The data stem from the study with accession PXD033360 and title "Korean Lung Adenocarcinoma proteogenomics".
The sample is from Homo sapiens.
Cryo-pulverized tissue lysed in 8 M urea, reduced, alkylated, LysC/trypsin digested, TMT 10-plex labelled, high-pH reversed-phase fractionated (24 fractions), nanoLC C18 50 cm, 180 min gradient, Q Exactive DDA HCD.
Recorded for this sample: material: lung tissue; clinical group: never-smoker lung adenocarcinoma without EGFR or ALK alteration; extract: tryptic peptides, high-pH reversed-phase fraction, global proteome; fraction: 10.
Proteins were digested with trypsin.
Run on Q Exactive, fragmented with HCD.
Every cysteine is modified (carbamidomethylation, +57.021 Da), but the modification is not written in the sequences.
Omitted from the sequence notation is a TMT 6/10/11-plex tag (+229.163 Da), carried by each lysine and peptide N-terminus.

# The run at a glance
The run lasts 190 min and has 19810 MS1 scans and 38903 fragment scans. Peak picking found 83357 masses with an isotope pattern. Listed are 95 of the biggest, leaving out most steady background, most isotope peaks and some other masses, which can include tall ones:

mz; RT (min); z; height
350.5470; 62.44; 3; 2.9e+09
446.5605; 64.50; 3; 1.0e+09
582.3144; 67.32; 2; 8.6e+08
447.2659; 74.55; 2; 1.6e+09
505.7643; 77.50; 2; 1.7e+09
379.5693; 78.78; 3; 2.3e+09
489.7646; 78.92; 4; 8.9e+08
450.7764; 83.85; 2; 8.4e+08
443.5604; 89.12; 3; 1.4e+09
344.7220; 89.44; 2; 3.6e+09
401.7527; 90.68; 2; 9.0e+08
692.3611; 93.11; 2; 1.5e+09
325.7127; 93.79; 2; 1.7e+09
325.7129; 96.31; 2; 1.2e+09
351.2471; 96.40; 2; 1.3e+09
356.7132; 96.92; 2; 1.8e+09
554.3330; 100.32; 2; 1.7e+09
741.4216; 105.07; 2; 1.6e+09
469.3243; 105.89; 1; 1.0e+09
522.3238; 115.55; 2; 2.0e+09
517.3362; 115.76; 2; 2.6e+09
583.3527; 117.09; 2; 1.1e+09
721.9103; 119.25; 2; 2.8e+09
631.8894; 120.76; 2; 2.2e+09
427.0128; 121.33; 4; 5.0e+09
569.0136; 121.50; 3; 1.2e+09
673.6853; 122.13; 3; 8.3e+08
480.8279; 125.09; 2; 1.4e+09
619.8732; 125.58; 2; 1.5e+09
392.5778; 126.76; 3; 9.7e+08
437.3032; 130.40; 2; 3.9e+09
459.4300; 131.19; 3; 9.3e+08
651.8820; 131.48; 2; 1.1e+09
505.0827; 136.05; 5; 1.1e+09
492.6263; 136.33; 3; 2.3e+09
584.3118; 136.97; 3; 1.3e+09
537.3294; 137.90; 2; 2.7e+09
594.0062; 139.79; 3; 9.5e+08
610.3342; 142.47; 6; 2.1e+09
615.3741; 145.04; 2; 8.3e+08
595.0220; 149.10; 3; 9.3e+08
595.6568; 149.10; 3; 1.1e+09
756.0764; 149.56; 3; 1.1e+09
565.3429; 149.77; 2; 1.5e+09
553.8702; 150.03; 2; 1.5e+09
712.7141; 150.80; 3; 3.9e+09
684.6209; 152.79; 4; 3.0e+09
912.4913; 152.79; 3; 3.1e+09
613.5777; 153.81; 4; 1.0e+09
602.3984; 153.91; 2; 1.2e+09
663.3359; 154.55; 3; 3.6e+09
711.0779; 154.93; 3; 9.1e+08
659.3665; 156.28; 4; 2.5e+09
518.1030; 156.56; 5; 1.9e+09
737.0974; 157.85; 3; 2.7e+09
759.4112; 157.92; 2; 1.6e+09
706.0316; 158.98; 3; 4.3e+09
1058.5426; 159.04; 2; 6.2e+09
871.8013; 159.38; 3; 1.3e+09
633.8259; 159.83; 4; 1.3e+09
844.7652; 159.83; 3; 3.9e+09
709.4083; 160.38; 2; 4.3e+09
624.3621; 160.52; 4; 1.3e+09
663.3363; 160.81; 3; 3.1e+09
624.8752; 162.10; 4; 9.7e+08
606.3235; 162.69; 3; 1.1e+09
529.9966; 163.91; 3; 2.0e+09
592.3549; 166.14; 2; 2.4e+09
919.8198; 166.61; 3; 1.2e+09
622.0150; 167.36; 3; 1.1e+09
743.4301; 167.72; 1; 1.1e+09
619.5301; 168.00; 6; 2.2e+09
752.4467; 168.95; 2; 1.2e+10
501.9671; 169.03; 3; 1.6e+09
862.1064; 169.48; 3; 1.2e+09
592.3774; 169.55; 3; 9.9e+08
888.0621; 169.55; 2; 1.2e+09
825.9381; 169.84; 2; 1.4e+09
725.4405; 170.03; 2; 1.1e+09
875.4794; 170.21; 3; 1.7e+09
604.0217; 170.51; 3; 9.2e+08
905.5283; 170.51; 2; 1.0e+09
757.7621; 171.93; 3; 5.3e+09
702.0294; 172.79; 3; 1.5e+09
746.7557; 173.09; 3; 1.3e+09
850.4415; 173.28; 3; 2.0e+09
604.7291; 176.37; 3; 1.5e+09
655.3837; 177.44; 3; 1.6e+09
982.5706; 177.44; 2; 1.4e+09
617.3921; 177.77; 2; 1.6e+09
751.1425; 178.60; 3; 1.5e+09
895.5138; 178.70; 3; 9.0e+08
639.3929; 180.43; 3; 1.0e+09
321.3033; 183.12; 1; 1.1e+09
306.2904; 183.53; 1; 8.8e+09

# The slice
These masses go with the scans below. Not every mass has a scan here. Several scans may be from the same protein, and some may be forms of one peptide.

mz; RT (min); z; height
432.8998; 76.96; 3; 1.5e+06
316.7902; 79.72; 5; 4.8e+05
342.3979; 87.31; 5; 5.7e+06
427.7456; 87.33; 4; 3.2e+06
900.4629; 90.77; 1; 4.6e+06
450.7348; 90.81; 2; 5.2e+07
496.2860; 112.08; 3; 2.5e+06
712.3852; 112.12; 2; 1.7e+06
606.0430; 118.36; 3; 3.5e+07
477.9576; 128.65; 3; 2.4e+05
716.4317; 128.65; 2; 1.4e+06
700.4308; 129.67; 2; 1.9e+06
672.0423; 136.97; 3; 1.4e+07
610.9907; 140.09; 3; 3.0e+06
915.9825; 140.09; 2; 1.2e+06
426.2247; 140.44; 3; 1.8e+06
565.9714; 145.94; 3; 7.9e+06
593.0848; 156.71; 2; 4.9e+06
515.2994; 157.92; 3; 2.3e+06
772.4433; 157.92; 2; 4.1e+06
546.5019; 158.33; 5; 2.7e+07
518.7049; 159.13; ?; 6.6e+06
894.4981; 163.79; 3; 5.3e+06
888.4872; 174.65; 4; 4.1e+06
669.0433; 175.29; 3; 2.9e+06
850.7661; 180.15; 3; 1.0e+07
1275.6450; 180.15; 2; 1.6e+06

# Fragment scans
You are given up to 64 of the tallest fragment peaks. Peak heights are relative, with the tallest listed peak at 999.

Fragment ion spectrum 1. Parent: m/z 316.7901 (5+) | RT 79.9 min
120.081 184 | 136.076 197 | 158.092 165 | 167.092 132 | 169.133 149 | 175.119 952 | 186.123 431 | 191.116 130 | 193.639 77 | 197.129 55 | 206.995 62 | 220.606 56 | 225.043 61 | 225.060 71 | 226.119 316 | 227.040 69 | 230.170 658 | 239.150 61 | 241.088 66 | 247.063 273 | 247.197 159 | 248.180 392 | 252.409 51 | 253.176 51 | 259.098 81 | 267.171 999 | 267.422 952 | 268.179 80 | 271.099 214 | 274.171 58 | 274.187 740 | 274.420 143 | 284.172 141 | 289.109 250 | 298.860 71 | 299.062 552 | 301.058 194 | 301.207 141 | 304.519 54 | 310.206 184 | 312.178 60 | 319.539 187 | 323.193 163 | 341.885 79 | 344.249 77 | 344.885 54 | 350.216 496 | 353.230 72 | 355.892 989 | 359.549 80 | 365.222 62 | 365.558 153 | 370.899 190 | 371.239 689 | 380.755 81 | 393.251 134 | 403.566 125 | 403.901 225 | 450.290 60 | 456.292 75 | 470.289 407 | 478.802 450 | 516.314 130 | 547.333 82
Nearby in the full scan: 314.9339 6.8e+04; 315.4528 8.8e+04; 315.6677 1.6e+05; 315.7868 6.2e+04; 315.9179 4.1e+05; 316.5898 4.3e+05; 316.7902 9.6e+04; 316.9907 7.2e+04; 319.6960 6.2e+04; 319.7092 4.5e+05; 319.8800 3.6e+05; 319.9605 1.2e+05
Explained peaks: 267.171 = b2^2 | 175.119 = y1 | 274.187 = y2 | 371.239 = y3 | 230.170 = intact tag | 478.802 = b6^2 | 186.123 = y3^2 | 470.289 = b6-NH3^2 | 403.901 = b8^3 M+1 | 319.539 = b6^3 | 120.081 = imm F | 158.092 = y1-NH3 | 365.558 = b7^3 M+1 | 169.133 = int(PV-CO) | 393.251 = b4-NH3^2 | 516.314 = b2-NH3 | 403.566 = b8^3 | 547.333 = b7^2 | 268.179 = b4^3 | 193.639 = b1^2 | 353.230 = y3-H2O | 365.222 = b7^3 | 450.290 = b5^2 | 197.129 = int(PV)
What it could be:
#1 RFLRPGHDPVR isolated at M+1 (confident, 99%)
Protein: LLGL scribble cell polarity complex component 2 (LLGL2, Q6P1M3)

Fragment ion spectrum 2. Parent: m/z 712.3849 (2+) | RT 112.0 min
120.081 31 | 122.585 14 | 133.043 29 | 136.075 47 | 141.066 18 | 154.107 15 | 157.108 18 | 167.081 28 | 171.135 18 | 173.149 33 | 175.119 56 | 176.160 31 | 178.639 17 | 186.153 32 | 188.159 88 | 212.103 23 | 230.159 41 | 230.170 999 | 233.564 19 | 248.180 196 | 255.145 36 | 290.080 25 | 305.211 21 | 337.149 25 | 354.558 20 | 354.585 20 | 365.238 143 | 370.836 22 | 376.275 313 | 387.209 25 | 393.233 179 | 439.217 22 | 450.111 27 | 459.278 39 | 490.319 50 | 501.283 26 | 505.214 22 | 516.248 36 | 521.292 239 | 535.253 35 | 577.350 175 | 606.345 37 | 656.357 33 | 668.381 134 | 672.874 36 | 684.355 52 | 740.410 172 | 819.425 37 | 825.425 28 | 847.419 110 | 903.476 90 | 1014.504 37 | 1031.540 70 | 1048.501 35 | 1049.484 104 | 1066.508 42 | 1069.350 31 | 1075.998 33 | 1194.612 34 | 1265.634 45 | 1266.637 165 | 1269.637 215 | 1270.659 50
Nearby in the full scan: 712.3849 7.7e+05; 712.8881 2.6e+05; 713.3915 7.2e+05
Explained peaks: 230.170 = intact tag | 376.275 = y1 | 521.292 = b2 | 393.233 = b1 | 577.350 = y3 | 740.410 = y4 | 365.238 = a1 | 847.419 = b4 | 903.476 = y5 | 1031.540 = y6 | 684.355 = b3 | 490.319 = y2 | 136.075 = imm Y | 1014.504 = y6-NH3 | 819.425 = a4 | 1048.501 = b6 | 656.357 = a3
What it could be:
#1 YQYYSNK (confident, 99%)
Protein: Phospholipase A2, membrane associated (PLA2G2A, P14555)

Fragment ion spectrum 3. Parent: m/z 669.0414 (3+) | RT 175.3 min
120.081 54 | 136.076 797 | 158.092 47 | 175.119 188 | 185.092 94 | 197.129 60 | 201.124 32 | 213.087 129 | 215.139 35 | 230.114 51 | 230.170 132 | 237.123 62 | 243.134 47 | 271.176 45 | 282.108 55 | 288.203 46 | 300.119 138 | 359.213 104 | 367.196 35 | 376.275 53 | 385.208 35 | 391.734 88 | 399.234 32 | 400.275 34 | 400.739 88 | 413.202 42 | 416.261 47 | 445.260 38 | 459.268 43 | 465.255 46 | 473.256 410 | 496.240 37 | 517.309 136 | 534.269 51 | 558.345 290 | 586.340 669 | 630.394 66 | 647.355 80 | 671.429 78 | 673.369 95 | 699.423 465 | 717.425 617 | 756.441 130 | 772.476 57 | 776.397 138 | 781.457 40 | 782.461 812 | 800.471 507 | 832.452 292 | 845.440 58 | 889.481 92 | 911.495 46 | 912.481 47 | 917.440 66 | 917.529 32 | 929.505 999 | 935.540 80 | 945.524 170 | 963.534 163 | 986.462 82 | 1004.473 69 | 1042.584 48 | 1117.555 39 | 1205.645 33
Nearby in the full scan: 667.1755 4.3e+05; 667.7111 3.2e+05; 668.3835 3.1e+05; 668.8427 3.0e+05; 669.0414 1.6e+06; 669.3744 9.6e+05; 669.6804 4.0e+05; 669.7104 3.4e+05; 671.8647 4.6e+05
Explained peaks: 929.505 = y8 | 782.461 = b5-H2O | 136.076 = imm Y | 586.340 = b3 | 717.425 = y6 | 800.471 = b5 | 699.423 = b4 | 473.256 = b2 | 832.452 = y7 | 558.345 = a3 | 175.119 = y1 | 945.524 = b6-H2O | 963.534 = b6 | 300.119 = int(PDS) | 517.309 = y4 | 230.170 = intact tag | 213.087 = int(PD) | 359.213 = b1 | 185.092 = int(PD-CO) | 935.540 = a6 | 671.429 = a4 | 630.394 = y5 | 197.129 = int(LT-H2O) | 772.476 = a5 | 282.108 = int(PDS-H2O) | 230.114 = int(TQ) | 1042.584 = y9 | 158.092 = y1-NH3 | 416.261 = y3 | 912.481 = y8-NH3 | 911.495 = y8-H2O | 465.255 = y8^2 | 288.203 = y2 | 271.176 = y2-NH3 | 413.202 = int(LPDS) | 445.260 = a2 | 215.139 = int(LT) | 1205.645 = y10 | 201.124 = int(SL) | 399.234 = y3-NH3
What it could be:
#1 ENLLTYLPDSLTQLR (confident, 99%)
Protein: Leucine-rich repeat-containing protein 1 (LRRC1, Q9BTT6)

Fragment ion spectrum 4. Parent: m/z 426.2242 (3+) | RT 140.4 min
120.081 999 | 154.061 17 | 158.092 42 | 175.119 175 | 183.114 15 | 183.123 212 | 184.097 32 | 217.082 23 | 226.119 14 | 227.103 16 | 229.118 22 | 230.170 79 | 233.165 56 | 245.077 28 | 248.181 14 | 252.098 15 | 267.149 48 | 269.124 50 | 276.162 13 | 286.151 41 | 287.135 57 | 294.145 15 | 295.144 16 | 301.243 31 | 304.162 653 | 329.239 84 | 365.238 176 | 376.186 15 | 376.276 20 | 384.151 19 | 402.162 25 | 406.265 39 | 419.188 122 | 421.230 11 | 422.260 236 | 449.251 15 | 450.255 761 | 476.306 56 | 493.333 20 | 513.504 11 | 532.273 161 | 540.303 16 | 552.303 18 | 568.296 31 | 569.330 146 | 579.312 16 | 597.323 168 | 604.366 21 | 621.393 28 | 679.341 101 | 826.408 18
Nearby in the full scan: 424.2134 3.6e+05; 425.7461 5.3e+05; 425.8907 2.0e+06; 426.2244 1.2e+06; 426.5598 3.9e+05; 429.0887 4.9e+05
Explained peaks: 120.081 = imm F | 450.255 = b2 | 304.162 = y2 | 422.260 = a2 | 175.119 = y1 | 597.323 = b3 | 532.273 = y4 | 569.330 = a3 | 419.188 = y3 | 679.341 = y5 | 230.170 = intact tag | 287.135 = y2-NH3 | 267.149 = int(FF-CO) | 158.092 = y1-NH3 | 286.151 = y2-H2O | 245.077 = int(DE) | 402.162 = y3-NH3 | 217.082 = int(DE-CO) | 229.118 = int(LD) | 826.408 = y6 | 295.144 = int(FF) | 579.312 = b3-H2O | 376.186 = int(FLD)
What it could be:
#1 GYFFLDER isolated at M+1 (confident, 99%)
Protein: PDZ and LIM domain protein 4 (PDLIM4, P50479)

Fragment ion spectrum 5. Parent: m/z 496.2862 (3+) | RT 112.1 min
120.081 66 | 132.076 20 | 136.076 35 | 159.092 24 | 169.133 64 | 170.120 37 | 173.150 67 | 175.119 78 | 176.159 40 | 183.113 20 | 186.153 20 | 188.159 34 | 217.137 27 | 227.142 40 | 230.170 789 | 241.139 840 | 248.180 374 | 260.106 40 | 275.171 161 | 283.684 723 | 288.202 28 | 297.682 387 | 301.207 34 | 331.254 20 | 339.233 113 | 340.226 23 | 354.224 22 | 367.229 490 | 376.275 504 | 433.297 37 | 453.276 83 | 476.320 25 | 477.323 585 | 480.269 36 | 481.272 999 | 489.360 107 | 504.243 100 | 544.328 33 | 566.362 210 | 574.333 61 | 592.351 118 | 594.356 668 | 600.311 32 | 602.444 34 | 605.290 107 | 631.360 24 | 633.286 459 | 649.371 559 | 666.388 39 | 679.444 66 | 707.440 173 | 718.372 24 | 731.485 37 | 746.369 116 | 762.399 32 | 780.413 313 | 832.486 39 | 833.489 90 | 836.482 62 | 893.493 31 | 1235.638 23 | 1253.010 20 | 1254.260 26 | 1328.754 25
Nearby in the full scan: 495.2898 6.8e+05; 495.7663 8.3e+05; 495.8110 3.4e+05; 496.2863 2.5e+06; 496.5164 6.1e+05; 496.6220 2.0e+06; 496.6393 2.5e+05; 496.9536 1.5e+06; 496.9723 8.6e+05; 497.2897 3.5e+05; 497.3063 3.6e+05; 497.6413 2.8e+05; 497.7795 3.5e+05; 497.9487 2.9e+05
Explained peaks: 481.272 = b2 | 241.139 = b2^2 | 230.170 = intact tag | 594.356 = b3 | 477.323 = y2 | 649.371 = y4 | 376.275 = y1 | 367.229 = b1 | 297.682 = b3^2 | 780.413 = y5 | 566.362 = a3 | 707.440 = b4 | 592.351 = y3 | 339.233 = a1 | 453.276 = a2 | 679.444 = a4 | 762.399 = y5-H2O | 893.493 = y6 | 631.360 = y4-H2O | 354.224 = b4^2
What it could be:
#1 HNLLMGDTK (confident, 99%)
Protein: Catechol O-methyltransferase (COMT, P21964)

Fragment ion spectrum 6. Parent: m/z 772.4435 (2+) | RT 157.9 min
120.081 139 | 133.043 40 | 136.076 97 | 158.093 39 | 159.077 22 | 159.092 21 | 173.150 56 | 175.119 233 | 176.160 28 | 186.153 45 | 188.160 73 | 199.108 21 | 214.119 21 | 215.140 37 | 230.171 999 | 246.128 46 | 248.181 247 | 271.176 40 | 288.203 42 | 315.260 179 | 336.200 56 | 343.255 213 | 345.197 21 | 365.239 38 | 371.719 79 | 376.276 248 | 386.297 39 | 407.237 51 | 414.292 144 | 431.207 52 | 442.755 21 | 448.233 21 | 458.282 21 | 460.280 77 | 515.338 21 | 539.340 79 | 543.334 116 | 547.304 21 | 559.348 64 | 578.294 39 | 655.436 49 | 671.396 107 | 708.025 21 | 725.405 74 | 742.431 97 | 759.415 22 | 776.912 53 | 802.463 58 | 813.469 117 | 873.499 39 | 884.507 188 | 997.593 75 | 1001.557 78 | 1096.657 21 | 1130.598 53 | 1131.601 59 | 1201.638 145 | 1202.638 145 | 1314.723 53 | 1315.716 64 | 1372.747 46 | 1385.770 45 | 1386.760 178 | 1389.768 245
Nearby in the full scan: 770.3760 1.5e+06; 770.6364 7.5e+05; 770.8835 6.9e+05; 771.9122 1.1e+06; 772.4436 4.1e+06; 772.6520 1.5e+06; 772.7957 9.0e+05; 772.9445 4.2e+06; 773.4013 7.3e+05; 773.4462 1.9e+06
Explained peaks: 230.171 = intact tag | 175.119 = y1 | 343.255 = b1 | 884.507 = b7 | 315.260 = a1 | 1202.638 = y11 M+1 | 1201.638 = y11 | 414.292 = b2 | 813.469 = b6 | 543.334 = b3 | 671.396 = b4 | 742.431 = b5 | 1001.557 = y9 | 997.593 = b8 | 725.405 = b5-NH3 | 1131.601 = y10 M+1 | 802.463 = y7 | 1130.598 = y10 | 431.207 = y3-NH3 | 288.203 = y2 | 133.043 = imm C(cam) | 271.176 = y2-NH3 | 158.093 = y1-NH3 | 873.499 = y8 | 386.297 = a2 | 214.119 = int(AAA) | 547.304 = y4 | 448.233 = y3 | 1096.657 = b9 | 515.338 = a3
What it could be:
#1 LAEQAAAIVCLR (confident, 99%)
Protein: tRNA-dihydrouridine(20) synthase [NAD(P)+]-like (DUS2, Q9NX74)

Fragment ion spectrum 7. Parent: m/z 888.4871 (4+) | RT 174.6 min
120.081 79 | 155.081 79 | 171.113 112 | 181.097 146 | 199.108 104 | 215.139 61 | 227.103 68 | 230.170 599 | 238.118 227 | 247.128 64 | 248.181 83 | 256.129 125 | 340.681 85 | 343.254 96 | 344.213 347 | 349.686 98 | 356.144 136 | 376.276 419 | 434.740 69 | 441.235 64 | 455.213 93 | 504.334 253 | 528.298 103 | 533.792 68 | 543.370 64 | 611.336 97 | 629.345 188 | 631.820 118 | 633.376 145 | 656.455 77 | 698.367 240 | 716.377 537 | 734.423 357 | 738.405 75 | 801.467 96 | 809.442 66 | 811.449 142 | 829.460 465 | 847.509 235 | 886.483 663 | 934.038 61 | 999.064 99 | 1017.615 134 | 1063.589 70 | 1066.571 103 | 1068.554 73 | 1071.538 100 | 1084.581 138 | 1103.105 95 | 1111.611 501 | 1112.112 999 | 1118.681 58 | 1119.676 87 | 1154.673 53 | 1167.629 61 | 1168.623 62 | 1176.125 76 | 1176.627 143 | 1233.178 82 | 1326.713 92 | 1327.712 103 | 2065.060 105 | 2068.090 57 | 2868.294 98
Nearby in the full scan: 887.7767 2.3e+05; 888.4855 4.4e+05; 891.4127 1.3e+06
Explained peaks: 1112.112 = y17^2 M+1 | 886.483 = b7 | 230.170 = intact tag | 716.377 = b5 | 1111.611 = y17^2 | 829.460 = b6 | 376.276 = y1 | 734.423 = y4 | 344.213 = b1 | 504.334 = y2 | 698.367 = b5-H2O | 847.509 = y5 | 238.118 = int(GPT-H2O) | 629.345 = b4 | 181.097 = int(PT-H2O) | 633.376 = y3 | 1176.627 = y18^2 M+1 | 811.449 = b6-H2O | 1084.581 = b9 | 356.144 = int(EPE) | 1017.615 = y7 | 256.129 = int(GPT) | 171.113 = int(LG) | 199.108 = int(PT) | 528.298 = b3 | 1327.712 = b11 M+1 | 1066.571 = b9-H2O | 611.336 = b4-H2O | 801.467 = a6 | 1103.105 = y17-NH3^2 | 455.213 = int(PEEV) | 1326.713 = b11 | 155.081 = int(GP) | 1176.125 = y18^2 | 227.103 = int(EP) | 441.235 = int(PTLE) | 215.139 = int(TL) | 1167.629 = y18-NH3^2 | 934.038 = y14^2 | 1154.673 = y8
What it could be:
#1 NPSTSLGPTLEPEEVVNRLMHGILTEQK isolated at M+3 (probable, 90%)
#2 NPSTSLGPTLEPEEVVN(deam)RLMHGILTEQK isolated at M+2 (unlikely, 5%)
Protein: Estradiol 17-beta-dehydrogenase 11 (HSD17B11, Q8NBQ5)

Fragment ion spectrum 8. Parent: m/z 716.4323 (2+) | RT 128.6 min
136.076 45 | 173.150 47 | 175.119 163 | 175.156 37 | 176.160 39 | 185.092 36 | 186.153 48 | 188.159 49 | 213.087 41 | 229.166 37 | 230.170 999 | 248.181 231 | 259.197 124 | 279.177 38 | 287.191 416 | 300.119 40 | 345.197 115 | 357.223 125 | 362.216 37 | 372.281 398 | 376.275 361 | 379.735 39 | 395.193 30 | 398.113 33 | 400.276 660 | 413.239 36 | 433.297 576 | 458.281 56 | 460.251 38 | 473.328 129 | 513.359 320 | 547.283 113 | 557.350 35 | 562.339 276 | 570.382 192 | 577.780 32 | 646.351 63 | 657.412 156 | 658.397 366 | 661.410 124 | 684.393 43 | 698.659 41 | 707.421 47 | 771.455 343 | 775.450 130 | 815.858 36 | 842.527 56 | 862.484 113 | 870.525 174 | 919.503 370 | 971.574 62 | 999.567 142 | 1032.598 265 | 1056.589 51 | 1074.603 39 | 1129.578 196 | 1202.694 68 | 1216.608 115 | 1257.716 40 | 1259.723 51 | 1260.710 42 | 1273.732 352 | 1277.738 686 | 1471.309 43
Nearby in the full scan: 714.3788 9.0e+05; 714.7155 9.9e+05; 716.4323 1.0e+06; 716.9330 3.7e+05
Explained peaks: 230.170 = intact tag | 400.276 = b2 | 433.297 = y2 | 287.191 = b1 | 372.281 = a2 | 919.503 = y7 | 376.275 = y1 | 771.455 = b6 | 513.359 = b3 | 562.339 = y3 | 570.382 = b4 | 870.525 = b7 | 657.412 = b5 | 999.567 = b8 | 775.450 = y5 | 259.197 = a1 | 661.410 = y4 | 862.484 = y6 | 971.574 = a8 | 842.527 = a7 | 1056.589 = b9 | 707.421 = parent-H2O^2 | 460.251 = y7^2
What it could be:
#1 GILGSNVEGK (confident, 99%)
Protein: 26S proteasome non-ATPase regulatory subunit 5 (PSMD5, Q16401)

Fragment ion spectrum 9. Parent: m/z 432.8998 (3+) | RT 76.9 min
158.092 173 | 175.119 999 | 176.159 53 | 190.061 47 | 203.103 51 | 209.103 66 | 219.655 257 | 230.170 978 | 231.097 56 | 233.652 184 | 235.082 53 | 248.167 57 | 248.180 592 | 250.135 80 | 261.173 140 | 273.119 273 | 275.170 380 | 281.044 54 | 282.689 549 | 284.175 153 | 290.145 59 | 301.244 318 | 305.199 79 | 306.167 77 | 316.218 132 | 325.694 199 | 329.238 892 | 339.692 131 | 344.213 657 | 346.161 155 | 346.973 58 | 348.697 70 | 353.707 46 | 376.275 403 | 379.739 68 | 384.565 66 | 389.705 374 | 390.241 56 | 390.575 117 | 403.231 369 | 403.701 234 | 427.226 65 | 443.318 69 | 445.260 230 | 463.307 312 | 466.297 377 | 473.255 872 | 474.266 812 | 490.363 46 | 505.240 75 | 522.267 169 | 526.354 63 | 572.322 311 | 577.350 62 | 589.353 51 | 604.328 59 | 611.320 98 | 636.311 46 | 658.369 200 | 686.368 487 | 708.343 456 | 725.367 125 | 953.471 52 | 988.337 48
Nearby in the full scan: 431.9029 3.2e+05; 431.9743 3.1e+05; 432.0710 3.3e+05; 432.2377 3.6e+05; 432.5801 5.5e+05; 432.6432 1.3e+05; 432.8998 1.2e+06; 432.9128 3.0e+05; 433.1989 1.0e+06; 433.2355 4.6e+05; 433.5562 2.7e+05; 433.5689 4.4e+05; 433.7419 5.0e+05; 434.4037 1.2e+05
Explained peaks: 175.119 = y1 | 230.170 = intact tag | 473.255 = b2 | 474.266 = y4 | 344.213 = b1 | 686.368 = b4 | 708.343 = y6-NH3 | 403.231 = y3 | 572.322 = b3 | 273.119 = y2-NH3 | 403.701 = b5-NH3^2 | 445.260 = a2 | 658.369 = a4 | 158.092 = y1-NH3 | 316.218 = a1 | 725.367 = y6 | 611.320 = y5 | 306.167 = y5^2 | 209.103 = int(HA) | 427.226 = parent-NH3^3 | 290.145 = y2 | 953.471 = y8
What it could be:
#1 NEVNHAIDR (confident, 99%)
Protein: Leucine-rich repeat-containing protein 1 (LRRC1, Q9BTT6)

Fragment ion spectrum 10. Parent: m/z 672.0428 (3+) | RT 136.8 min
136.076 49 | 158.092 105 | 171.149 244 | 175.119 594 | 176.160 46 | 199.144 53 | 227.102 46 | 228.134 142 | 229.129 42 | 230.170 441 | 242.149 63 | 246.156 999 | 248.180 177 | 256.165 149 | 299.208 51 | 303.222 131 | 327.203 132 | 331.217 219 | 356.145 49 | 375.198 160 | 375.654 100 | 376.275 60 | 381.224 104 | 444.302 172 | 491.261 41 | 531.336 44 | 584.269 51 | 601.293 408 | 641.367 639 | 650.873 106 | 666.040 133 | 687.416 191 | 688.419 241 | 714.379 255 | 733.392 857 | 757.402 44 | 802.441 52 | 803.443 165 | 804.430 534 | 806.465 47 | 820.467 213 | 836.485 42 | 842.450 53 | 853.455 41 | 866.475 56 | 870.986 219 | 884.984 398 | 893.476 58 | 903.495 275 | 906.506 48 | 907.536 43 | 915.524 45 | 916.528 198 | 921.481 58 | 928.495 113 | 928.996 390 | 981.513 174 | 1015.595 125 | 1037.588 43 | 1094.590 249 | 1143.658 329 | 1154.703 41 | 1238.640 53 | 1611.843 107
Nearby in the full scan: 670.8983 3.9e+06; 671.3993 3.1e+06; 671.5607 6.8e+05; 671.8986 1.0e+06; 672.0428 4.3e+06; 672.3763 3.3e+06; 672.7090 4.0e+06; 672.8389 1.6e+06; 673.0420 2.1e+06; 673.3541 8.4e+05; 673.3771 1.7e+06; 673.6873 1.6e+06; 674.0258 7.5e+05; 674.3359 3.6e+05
Explained peaks: 246.156 = y2 | 733.392 = b5 | 641.367 = y11^2 | 175.119 = y1 | 804.430 = b6 | 230.170 = intact tag | 601.293 = y5 | 884.984 = b14^2 | 903.495 = b7 | 714.379 = y6 | 1094.590 = y9-NH3 | 331.217 = b1 | 820.467 = b13^2 | 981.513 = y8-NH3 | 444.302 = b2 | 375.198 = y3 | 666.040 = parent-H2O^3 | 303.222 = a1 | 650.873 = b10^2 | 158.092 = y1-NH3 | 242.149 = int(LQ) | 842.450 = y15^2 | 584.269 = y5-NH3 | 356.145 = int(PEE) | 227.102 = int(PE) | 531.336 = b3 | 229.129 = y2-NH3 | 491.261 = y8-NH3^2 | 853.455 = y7-NH3
What it could be:
#1 TISSDAVLQRLPEEAR (confident, 99%)
Protein: LLGL scribble cell polarity complex component 2 (LLGL2, Q6P1M3)

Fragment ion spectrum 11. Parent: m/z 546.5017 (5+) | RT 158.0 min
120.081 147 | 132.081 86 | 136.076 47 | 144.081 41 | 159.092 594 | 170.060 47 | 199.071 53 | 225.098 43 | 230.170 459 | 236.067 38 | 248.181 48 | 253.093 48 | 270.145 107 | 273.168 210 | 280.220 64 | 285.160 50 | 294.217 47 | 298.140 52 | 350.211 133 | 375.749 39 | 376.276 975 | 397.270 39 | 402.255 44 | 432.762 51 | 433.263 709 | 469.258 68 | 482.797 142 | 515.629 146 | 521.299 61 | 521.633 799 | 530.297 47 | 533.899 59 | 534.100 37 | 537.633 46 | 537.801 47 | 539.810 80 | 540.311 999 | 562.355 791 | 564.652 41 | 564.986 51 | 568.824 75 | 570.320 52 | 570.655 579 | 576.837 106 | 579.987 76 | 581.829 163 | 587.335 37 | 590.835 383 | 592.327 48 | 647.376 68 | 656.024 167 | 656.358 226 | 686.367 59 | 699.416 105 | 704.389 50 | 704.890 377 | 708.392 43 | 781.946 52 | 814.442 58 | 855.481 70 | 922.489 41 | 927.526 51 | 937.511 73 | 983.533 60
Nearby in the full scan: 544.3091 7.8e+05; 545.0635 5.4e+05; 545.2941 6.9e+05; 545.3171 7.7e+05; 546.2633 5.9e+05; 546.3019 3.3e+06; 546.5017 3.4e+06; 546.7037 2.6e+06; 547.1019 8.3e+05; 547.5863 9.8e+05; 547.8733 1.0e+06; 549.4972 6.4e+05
Explained peaks: 540.311 = b5^2 | 376.276 = y1 | 562.355 = y2 | 433.263 = b3^2 | 159.092 = imm W | 230.170 = intact tag | 590.835 = b6^2 | 704.890 = b8^2 | 273.168 = y2-NH3^2 | 581.829 = b6-H2O^2 | 120.081 = imm F | 482.797 = b4^2 | 350.211 = y3^2 | 699.416 = y3 | 647.376 = b7^2 | 814.442 = y4 | 927.526 = y5 | 253.093 = int(DH) | 537.801 = y6^2 | 136.076 = imm Y | 294.217 = b1^2 | 225.098 = int(DH-CO) | 375.749 = b2^2 | 587.335 = y7^2
What it could be:
#1 KYDVDTLDM(ox)VFLDHWK (probable, 90%)
Protein: Catechol O-methyltransferase (COMT, P21964)

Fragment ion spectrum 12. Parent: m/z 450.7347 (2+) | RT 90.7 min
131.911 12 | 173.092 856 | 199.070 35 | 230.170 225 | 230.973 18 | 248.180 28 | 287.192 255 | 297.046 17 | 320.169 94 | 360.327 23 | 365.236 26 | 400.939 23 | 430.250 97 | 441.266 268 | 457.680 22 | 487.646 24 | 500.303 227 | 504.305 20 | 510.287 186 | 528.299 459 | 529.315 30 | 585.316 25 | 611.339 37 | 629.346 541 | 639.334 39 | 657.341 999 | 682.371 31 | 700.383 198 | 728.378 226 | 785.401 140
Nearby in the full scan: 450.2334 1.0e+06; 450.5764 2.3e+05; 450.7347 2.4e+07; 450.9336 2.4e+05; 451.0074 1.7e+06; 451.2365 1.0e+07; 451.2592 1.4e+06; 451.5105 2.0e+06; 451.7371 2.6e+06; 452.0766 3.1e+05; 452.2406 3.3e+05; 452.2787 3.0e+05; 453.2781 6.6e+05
Explained peaks: 657.341 = b5 | 173.092 = y2 | 629.346 = a5 | 528.299 = b4 | 441.266 = b3 | 287.192 = b1 | 500.303 = a4 | 728.378 = b6 | 230.170 = intact tag | 700.383 = a6 | 510.287 = b4-H2O | 785.401 = b7 | 639.334 = b5-H2O
What it could be:
#1 GPGSEAGP (confident, 98%)
Protein: Catechol O-methyltransferase (COMT, P21964)

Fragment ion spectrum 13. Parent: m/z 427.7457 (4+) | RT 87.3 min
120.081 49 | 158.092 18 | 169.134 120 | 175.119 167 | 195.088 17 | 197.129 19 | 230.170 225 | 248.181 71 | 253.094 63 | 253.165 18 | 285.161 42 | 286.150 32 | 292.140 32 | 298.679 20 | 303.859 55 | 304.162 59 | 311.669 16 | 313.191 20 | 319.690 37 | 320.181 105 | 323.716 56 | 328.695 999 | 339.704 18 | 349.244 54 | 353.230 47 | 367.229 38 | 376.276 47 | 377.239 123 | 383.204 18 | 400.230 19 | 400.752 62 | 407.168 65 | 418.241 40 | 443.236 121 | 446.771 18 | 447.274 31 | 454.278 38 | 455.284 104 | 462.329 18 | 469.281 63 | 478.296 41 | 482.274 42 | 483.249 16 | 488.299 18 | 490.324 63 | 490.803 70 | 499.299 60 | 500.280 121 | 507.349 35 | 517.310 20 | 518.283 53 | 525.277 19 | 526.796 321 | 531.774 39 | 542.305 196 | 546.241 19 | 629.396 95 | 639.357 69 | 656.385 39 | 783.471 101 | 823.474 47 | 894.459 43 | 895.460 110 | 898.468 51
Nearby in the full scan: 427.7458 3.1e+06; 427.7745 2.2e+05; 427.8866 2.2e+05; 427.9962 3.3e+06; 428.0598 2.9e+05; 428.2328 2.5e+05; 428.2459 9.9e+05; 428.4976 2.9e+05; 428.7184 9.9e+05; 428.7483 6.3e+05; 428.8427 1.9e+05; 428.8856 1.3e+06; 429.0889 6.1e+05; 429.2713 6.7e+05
Explained peaks: 328.695 = y5^2 | 526.796 = b7^2 | 230.170 = intact tag | 542.305 = y4-NH3 | 175.119 = y1 | 377.239 = b1 | 443.236 = y3-NH3 | 169.134 = int(PV-CO) | 320.181 = y5-NH3^2 | 783.471 = b5-NH3 | 629.396 = b3-NH3 | 639.357 = y5-NH3 | 407.168 = int(PGHD) | 469.281 = b6^2 | 253.094 = int(HD) | 490.324 = b2 | 400.752 = b5^2 | 304.162 = y2 | 323.716 = b3^2 | 349.244 = a1 | 518.283 = b7-NH3^2 | 120.081 = imm F | 353.230 = int(PVR) | 482.274 = int(PVRE) | 656.385 = y5 | 531.774 = y9^2 | 319.690 = y5-H2O^2 | 286.150 = y2-H2O | 292.140 = int(PGH) | 313.191 = b6^3 | 197.129 = int(PV) | 158.092 = y1-NH3 | 462.329 = a2 | 195.088 = int(GH) | 483.249 = y8^2
What it could be:
#1 FLRPGHDPVRER (confident, 99%)
Protein: LLGL scribble cell polarity complex component 2 (LLGL2, Q6P1M3)

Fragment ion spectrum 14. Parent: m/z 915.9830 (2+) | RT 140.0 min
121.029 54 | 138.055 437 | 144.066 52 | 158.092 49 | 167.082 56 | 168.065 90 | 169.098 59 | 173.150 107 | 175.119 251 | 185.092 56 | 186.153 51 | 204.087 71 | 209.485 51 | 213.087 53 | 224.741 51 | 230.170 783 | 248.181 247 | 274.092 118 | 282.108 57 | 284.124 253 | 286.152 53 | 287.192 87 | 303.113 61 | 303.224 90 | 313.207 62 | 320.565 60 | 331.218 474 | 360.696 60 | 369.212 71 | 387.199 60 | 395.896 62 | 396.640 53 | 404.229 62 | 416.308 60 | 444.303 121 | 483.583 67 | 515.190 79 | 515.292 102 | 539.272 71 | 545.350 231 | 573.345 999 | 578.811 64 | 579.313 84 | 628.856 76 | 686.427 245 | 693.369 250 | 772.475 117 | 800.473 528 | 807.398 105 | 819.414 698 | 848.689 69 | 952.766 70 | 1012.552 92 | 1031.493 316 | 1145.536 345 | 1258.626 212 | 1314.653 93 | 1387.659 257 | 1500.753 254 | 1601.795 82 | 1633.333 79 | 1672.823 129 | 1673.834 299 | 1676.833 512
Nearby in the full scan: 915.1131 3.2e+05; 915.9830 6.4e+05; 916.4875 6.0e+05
Explained peaks: 573.345 = b3 | 230.170 = intact tag | 819.414 = y7 | 800.473 = b5 | 331.218 = b1 | 1145.536 = y10 | 1031.493 = y9 | 1387.659 = y12 | 1500.753 = y13 | 175.119 = y1 | 686.427 = b4 | 545.350 = a3 | 1258.626 = y11 | 444.303 = b2 | 772.475 = a5 | 1314.653 = b10 | 1012.552 = b7 | 303.224 = a1 | 515.190 = int(PDCAA) | 404.229 = y3 | 303.113 = int(CAA) | 416.308 = a2 | 387.199 = y3-NH3 | 185.092 = int(PD-CO) | 213.087 = int(PD) | 286.152 = y2-NH3 | 158.092 = y1-NH3
What it could be:
#1 TIEINPDCAAITQR (confident, 99%)
Protein: Catechol O-methyltransferase (COMT, P21964)

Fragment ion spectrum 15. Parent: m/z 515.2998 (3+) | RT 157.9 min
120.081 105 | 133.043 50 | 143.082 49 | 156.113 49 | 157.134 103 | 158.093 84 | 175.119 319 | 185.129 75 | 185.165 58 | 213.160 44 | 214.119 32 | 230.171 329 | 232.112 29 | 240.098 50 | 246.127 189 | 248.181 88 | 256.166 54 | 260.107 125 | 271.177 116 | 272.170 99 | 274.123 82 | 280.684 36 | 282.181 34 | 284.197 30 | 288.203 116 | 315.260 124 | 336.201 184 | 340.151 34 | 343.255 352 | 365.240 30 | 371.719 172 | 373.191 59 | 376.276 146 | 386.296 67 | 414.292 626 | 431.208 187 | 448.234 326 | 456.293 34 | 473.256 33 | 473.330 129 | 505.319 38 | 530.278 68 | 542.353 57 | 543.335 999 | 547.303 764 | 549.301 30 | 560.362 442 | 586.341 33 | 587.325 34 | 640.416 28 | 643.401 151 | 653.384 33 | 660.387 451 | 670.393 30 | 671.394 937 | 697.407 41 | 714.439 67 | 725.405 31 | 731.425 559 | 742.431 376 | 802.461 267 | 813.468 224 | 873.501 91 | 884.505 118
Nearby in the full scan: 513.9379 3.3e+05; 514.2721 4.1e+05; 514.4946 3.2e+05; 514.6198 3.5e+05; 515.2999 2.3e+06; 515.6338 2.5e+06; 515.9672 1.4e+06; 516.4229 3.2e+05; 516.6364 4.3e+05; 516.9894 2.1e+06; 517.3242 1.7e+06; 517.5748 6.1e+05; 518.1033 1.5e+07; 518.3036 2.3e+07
The same neutral mass as scan 6, in a different charge state and at about the same time. The peaks in common include that scan's b6, b7, y1, y2, y3, y4, y7 and y8.
Explained peaks: 543.335 = b3 | 671.394 = b4 | 547.303 = y4 | 414.292 = b2 | 731.425 = y6 | 660.387 = y5 | 742.431 = b5 | 343.255 = b1 | 230.171 = intact tag | 448.234 = y3 | 175.119 = y1 | 802.461 = y7 | 813.468 = b6 | 246.127 = int(CL-CO) | 431.208 = y3-NH3 | 643.401 = a4 | 260.107 = int(VC) | 315.260 = a1 | 884.505 = b7 | 271.177 = y2-NH3 | 288.203 = y2 | 157.134 = int(AI-CO) | 873.501 = y8 | 158.093 = y1-NH3 | 274.123 = int(CL) | 185.129 = int(AI) | 530.278 = y4-NH3 | 386.296 = a2 | 714.439 = a5 | 373.191 = int(IVC) | 185.165 = int(IV-CO) | 256.166 = int(AAI) | 133.043 = imm C(cam) | 143.082 = int(AA) | 213.160 = int(IV) | 653.384 = b4-H2O | 214.119 = int(AAA) | 725.405 = b5-NH3 | 284.197 = int(AIV) | 232.112 = int(VC-CO)
What it could be:
#1 LAEQAAAIVCLR (confident, 99%)
Protein: tRNA-dihydrouridine(20) synthase [NAD(P)+]-like (DUS2, Q9NX74)

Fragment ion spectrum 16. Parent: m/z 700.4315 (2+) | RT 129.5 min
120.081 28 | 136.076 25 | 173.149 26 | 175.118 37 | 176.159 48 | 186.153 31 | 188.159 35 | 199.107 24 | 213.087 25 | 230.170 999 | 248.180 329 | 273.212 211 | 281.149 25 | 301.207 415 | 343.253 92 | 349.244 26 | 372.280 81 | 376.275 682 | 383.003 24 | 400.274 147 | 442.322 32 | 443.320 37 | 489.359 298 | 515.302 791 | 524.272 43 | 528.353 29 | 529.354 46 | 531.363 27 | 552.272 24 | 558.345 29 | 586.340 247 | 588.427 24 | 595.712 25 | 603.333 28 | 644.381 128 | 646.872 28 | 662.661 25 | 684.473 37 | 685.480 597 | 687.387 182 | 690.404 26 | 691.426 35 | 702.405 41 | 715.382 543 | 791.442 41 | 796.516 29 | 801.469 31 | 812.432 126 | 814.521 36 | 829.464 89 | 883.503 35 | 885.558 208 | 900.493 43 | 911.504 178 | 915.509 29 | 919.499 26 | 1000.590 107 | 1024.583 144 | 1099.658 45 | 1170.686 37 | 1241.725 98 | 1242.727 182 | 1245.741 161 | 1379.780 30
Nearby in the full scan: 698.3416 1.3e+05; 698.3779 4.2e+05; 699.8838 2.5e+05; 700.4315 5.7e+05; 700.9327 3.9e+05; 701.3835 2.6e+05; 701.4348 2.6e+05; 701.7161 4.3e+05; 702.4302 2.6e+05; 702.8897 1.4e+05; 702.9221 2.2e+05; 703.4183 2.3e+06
Explained peaks: 230.170 = intact tag | 515.302 = b3 | 376.275 = y1 | 685.480 = y4 | 715.382 = b5 | 301.207 = b1 | 489.359 = y2 | 586.340 = b4 | 273.212 = a1 | 885.558 = y6 | 687.387 = a5 | 911.504 = b7 | 400.274 = b2 | 1024.583 = b8 | 812.432 = b6 | 1000.590 = y7 | 372.280 = a2 | 1099.658 = y8 | 814.521 = y5 | 691.426 = parent-H2O^2 | 883.503 = a7 | 796.516 = y5-H2O | 558.345 = a4 | 588.427 = y3
What it could be:
#1 AVDAEPVLK (confident, 99%)
Protein: Suppressor of IKBKE 1 (SIKE1, Q9BRV8)

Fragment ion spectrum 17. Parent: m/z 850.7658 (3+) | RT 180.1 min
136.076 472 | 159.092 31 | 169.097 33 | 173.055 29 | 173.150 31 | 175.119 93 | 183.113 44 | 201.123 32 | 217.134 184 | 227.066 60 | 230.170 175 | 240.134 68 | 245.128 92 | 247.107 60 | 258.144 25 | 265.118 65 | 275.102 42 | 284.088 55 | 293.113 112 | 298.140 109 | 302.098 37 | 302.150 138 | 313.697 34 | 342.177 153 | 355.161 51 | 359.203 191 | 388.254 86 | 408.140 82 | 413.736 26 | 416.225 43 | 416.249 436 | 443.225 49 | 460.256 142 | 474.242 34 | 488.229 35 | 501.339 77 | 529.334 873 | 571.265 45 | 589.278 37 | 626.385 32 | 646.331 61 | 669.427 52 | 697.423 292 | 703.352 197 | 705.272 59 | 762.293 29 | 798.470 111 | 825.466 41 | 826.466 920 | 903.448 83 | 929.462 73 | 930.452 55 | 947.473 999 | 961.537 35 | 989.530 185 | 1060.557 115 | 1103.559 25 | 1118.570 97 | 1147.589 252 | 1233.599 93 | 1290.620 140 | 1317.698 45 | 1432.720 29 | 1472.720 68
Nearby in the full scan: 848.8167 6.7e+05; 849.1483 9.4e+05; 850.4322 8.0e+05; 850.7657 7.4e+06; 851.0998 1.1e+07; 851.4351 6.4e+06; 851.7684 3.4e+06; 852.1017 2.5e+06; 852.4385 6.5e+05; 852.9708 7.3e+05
Explained peaks: 947.473 = y8 | 826.466 = b5 | 529.334 = b2 | 136.076 = imm Y | 416.249 = b1 | 697.423 = b4 | 1147.589 = y10 | 703.352 = y6 | 359.203 = y3 | 989.530 = b6 | 217.134 = int(PF-CO) | 230.170 = intact tag | 342.177 = y3-NH3 | 460.256 = y4 | 1290.620 = b9 | 302.150 = int(PFG) | 1060.557 = y9 | 293.113 = int(EY) | 798.470 = a5 | 298.140 = int(PAE) | 1118.570 = b7 | 1233.599 = b8 | 175.119 = y1 | 245.128 = int(PF) | 388.254 = a1 | 408.140 = int(YED) | 501.339 = a2 | 929.462 = y8-H2O | 240.134 = int(GLS-H2O) | 1472.720 = b11-H2O | 265.118 = int(EY-CO) | 646.331 = y5 | 705.272 = int(PAEYED) | 284.088 = int(EDG-H2O) | 930.452 = y8-NH3 | 669.427 = a4 | 443.225 = y4-NH3 | 1317.698 = y12 | 183.113 = int(LS-H2O) | 275.102 = int(EY-H2O) | 302.098 = int(EDG) | 589.278 = int(PFGWT) | 488.229 = int(PFGW) | 961.537 = a6 | 474.242 = y8^2 | 169.097 = int(PA) | 201.123 = int(LS) | 626.385 = b3 | 159.092 = imm W | 1432.720 = y13 | 173.055 = int(DG) | 258.144 = int(GLS)
What it could be:
#1 WLPAEYEDGLSLPFGWTPSR (confident, 99%)
Protein: Eosinophil peroxidase (EPX, P11678)

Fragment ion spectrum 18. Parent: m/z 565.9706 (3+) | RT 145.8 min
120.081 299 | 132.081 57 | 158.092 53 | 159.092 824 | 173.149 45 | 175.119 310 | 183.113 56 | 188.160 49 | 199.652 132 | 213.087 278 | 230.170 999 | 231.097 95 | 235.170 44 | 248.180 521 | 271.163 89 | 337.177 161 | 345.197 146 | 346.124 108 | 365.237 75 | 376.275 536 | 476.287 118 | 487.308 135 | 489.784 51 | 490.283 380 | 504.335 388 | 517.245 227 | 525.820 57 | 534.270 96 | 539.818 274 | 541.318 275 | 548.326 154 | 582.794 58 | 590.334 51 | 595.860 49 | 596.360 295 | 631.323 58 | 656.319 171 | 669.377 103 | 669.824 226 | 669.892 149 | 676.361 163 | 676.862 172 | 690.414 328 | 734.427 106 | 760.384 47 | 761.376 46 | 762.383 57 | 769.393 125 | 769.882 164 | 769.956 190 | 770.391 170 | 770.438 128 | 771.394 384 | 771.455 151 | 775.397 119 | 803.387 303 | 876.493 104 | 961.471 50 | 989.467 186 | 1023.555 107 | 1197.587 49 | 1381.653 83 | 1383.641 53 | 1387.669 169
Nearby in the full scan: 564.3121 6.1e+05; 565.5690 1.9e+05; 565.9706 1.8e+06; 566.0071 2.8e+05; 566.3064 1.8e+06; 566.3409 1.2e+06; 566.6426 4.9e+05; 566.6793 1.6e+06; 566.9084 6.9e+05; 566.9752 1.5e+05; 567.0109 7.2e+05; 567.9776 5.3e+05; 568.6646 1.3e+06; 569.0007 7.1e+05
Explained peaks: 230.170 = intact tag | 159.092 = imm W | 376.275 = y1 | 504.335 = y2 | 690.414 = y3 | 803.387 = b5-NH3 | 120.081 = imm F | 517.245 = b3 | 989.467 = b6-NH3 | 676.862 = y8^2 M+1 | 656.319 = b4-NH3 | 676.361 = y8^2 | 337.177 = b4^2 | 345.197 = b1 | 487.308 = y2-NH3 | 1023.555 = y5 | 876.493 = y4 | 590.334 = y6^2
What it could be:
#1 DGDRFWWQK (confident, 99%)
Protein: Eosinophil peroxidase (EPX, P11678)

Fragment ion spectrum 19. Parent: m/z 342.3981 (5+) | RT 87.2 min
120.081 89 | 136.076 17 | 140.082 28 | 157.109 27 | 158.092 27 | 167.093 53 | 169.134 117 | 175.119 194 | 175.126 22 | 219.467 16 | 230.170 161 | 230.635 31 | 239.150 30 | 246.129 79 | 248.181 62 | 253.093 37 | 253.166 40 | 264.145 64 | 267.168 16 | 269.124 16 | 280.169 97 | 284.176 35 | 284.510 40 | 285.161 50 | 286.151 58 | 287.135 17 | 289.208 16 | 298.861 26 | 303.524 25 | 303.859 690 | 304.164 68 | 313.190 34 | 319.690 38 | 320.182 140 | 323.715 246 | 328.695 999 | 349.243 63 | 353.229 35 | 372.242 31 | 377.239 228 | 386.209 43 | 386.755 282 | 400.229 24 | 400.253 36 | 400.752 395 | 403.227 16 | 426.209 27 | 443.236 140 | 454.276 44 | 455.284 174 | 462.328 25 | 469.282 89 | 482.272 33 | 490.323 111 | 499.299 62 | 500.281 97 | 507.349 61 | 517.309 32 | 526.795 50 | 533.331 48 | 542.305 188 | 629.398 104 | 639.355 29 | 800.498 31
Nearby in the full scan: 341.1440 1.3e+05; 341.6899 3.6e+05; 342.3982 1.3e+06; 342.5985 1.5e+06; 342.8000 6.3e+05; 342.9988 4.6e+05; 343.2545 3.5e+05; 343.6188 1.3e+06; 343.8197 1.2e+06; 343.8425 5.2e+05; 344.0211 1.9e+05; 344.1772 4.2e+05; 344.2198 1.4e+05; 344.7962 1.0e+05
The same neutral mass as scan 13, at another charge and at about the same time. Recurring here: that scan's b3^2, b5^2, b6^2, b6^3, b7^2, y1, y2 and y5^2.
Explained peaks: 328.695 = y5^2 | 400.752 = b5^2 | 323.715 = b3^2 | 377.239 = b1 | 175.119 = y1 | 542.305 = y4-NH3 | 230.170 = intact tag | 320.182 = y5-NH3^2 | 443.236 = y3-NH3 | 490.323 = b2 | 629.398 = b3-NH3 | 280.169 = y4^2 | 469.282 = b6^2 | 120.081 = imm F | 304.164 = y2 | 349.243 = a1 | 286.151 = y2-H2O | 526.795 = b7^2 | 386.209 = y6^2 | 319.690 = y5-H2O^2 | 253.093 = int(HD) | 353.229 = int(PVR) | 313.190 = b6^3 | 482.272 = int(PVRE) | 372.242 = b4^2 | 230.635 = y3^2 | 800.498 = b5 | 639.355 = y5-NH3 | 157.109 = y1-H2O | 158.092 = y1-NH3 | 462.328 = a2 | 287.135 = y2-NH3 | 219.467 = y5^3
What it could be:
#1 FLRPGHDPVRER (confident, 99%)
Protein: LLGL scribble cell polarity complex component 2 (LLGL2, Q6P1M3)

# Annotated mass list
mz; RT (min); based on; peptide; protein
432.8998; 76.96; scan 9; NEVNHAIDR; LRRC1
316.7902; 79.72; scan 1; RFLRPGHDPVR isolated at M+1; LLGL2
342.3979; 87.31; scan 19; FLRPGHDPVRER; LLGL2
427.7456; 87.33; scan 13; FLRPGHDPVRER; LLGL2
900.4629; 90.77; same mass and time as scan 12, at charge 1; GPGSEAGP; COMT
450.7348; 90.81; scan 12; GPGSEAGP; COMT
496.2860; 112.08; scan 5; HNLLMGDTK; COMT
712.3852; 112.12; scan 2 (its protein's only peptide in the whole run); YQYYSNK; PLA2G2A (rests on one peptide)
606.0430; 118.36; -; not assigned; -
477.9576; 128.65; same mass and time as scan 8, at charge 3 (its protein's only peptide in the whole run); GILGSNVEGK; PSMD5 (rests on one peptide)
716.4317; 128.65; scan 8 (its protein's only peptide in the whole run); GILGSNVEGK; PSMD5 (rests on one peptide)
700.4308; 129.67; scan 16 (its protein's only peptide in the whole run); AVDAEPVLK; SIKE1 (rests on one peptide)
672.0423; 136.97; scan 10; TISSDAVLQRLPEEAR; LLGL2
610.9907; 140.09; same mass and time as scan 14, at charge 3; TIEINPDCAAITQR; COMT
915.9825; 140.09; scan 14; TIEINPDCAAITQR; COMT
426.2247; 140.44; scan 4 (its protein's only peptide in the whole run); GYFFLDER isolated at M+1; PDLIM4 (rests on one peptide)
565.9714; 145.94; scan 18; DGDRFWWQK; EPX
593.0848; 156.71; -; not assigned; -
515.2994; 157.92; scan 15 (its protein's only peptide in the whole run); LAEQAAAIVCLR; DUS2 (rests on one peptide)
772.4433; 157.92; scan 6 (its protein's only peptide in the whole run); LAEQAAAIVCLR; DUS2 (rests on one peptide)
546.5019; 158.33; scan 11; KYDVDTLDM(ox)VFLDHWK; COMT
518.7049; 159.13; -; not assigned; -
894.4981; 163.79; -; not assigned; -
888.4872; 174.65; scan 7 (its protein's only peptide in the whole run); NPSTSLGPTLEPEEVVNRLMHGILTEQK isolated at M+3; HSD17B11 (rests on one peptide)
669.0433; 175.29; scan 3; ENLLTYLPDSLTQLR; LRRC1
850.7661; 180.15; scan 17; WLPAEYEDGLSLPFGWTPSR; EPX
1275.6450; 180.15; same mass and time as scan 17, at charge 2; WLPAEYEDGLSLPFGWTPSR; EPX

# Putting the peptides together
- Scans 1, 10, 13 and 19: 3 peptides of LLGL scribble cell polarity complex component 2 (LLGL2, Q6P1M3). These scans cover residues 3-15 and 168-183 of its 1020 residues.
- Scans 3 and 9: 2 peptides of Leucine-rich repeat-containing protein 1 (LRRC1, Q9BTT6). These scans cover residues 160-174 and 511-519 of its 524 residues.
- Scans 5, 11, 12 and 14: 4 peptides of Catechol O-methyltransferase (COMT, P21964). These scans cover residues 47-55, 138-151, 179-194 and 264-271 of its 271 residues.
- Scans 17 and 18: 2 peptides of Eosinophil peroxidase (EPX, P11678). These scans cover residues 170-189 and 646-654 of its 715 residues.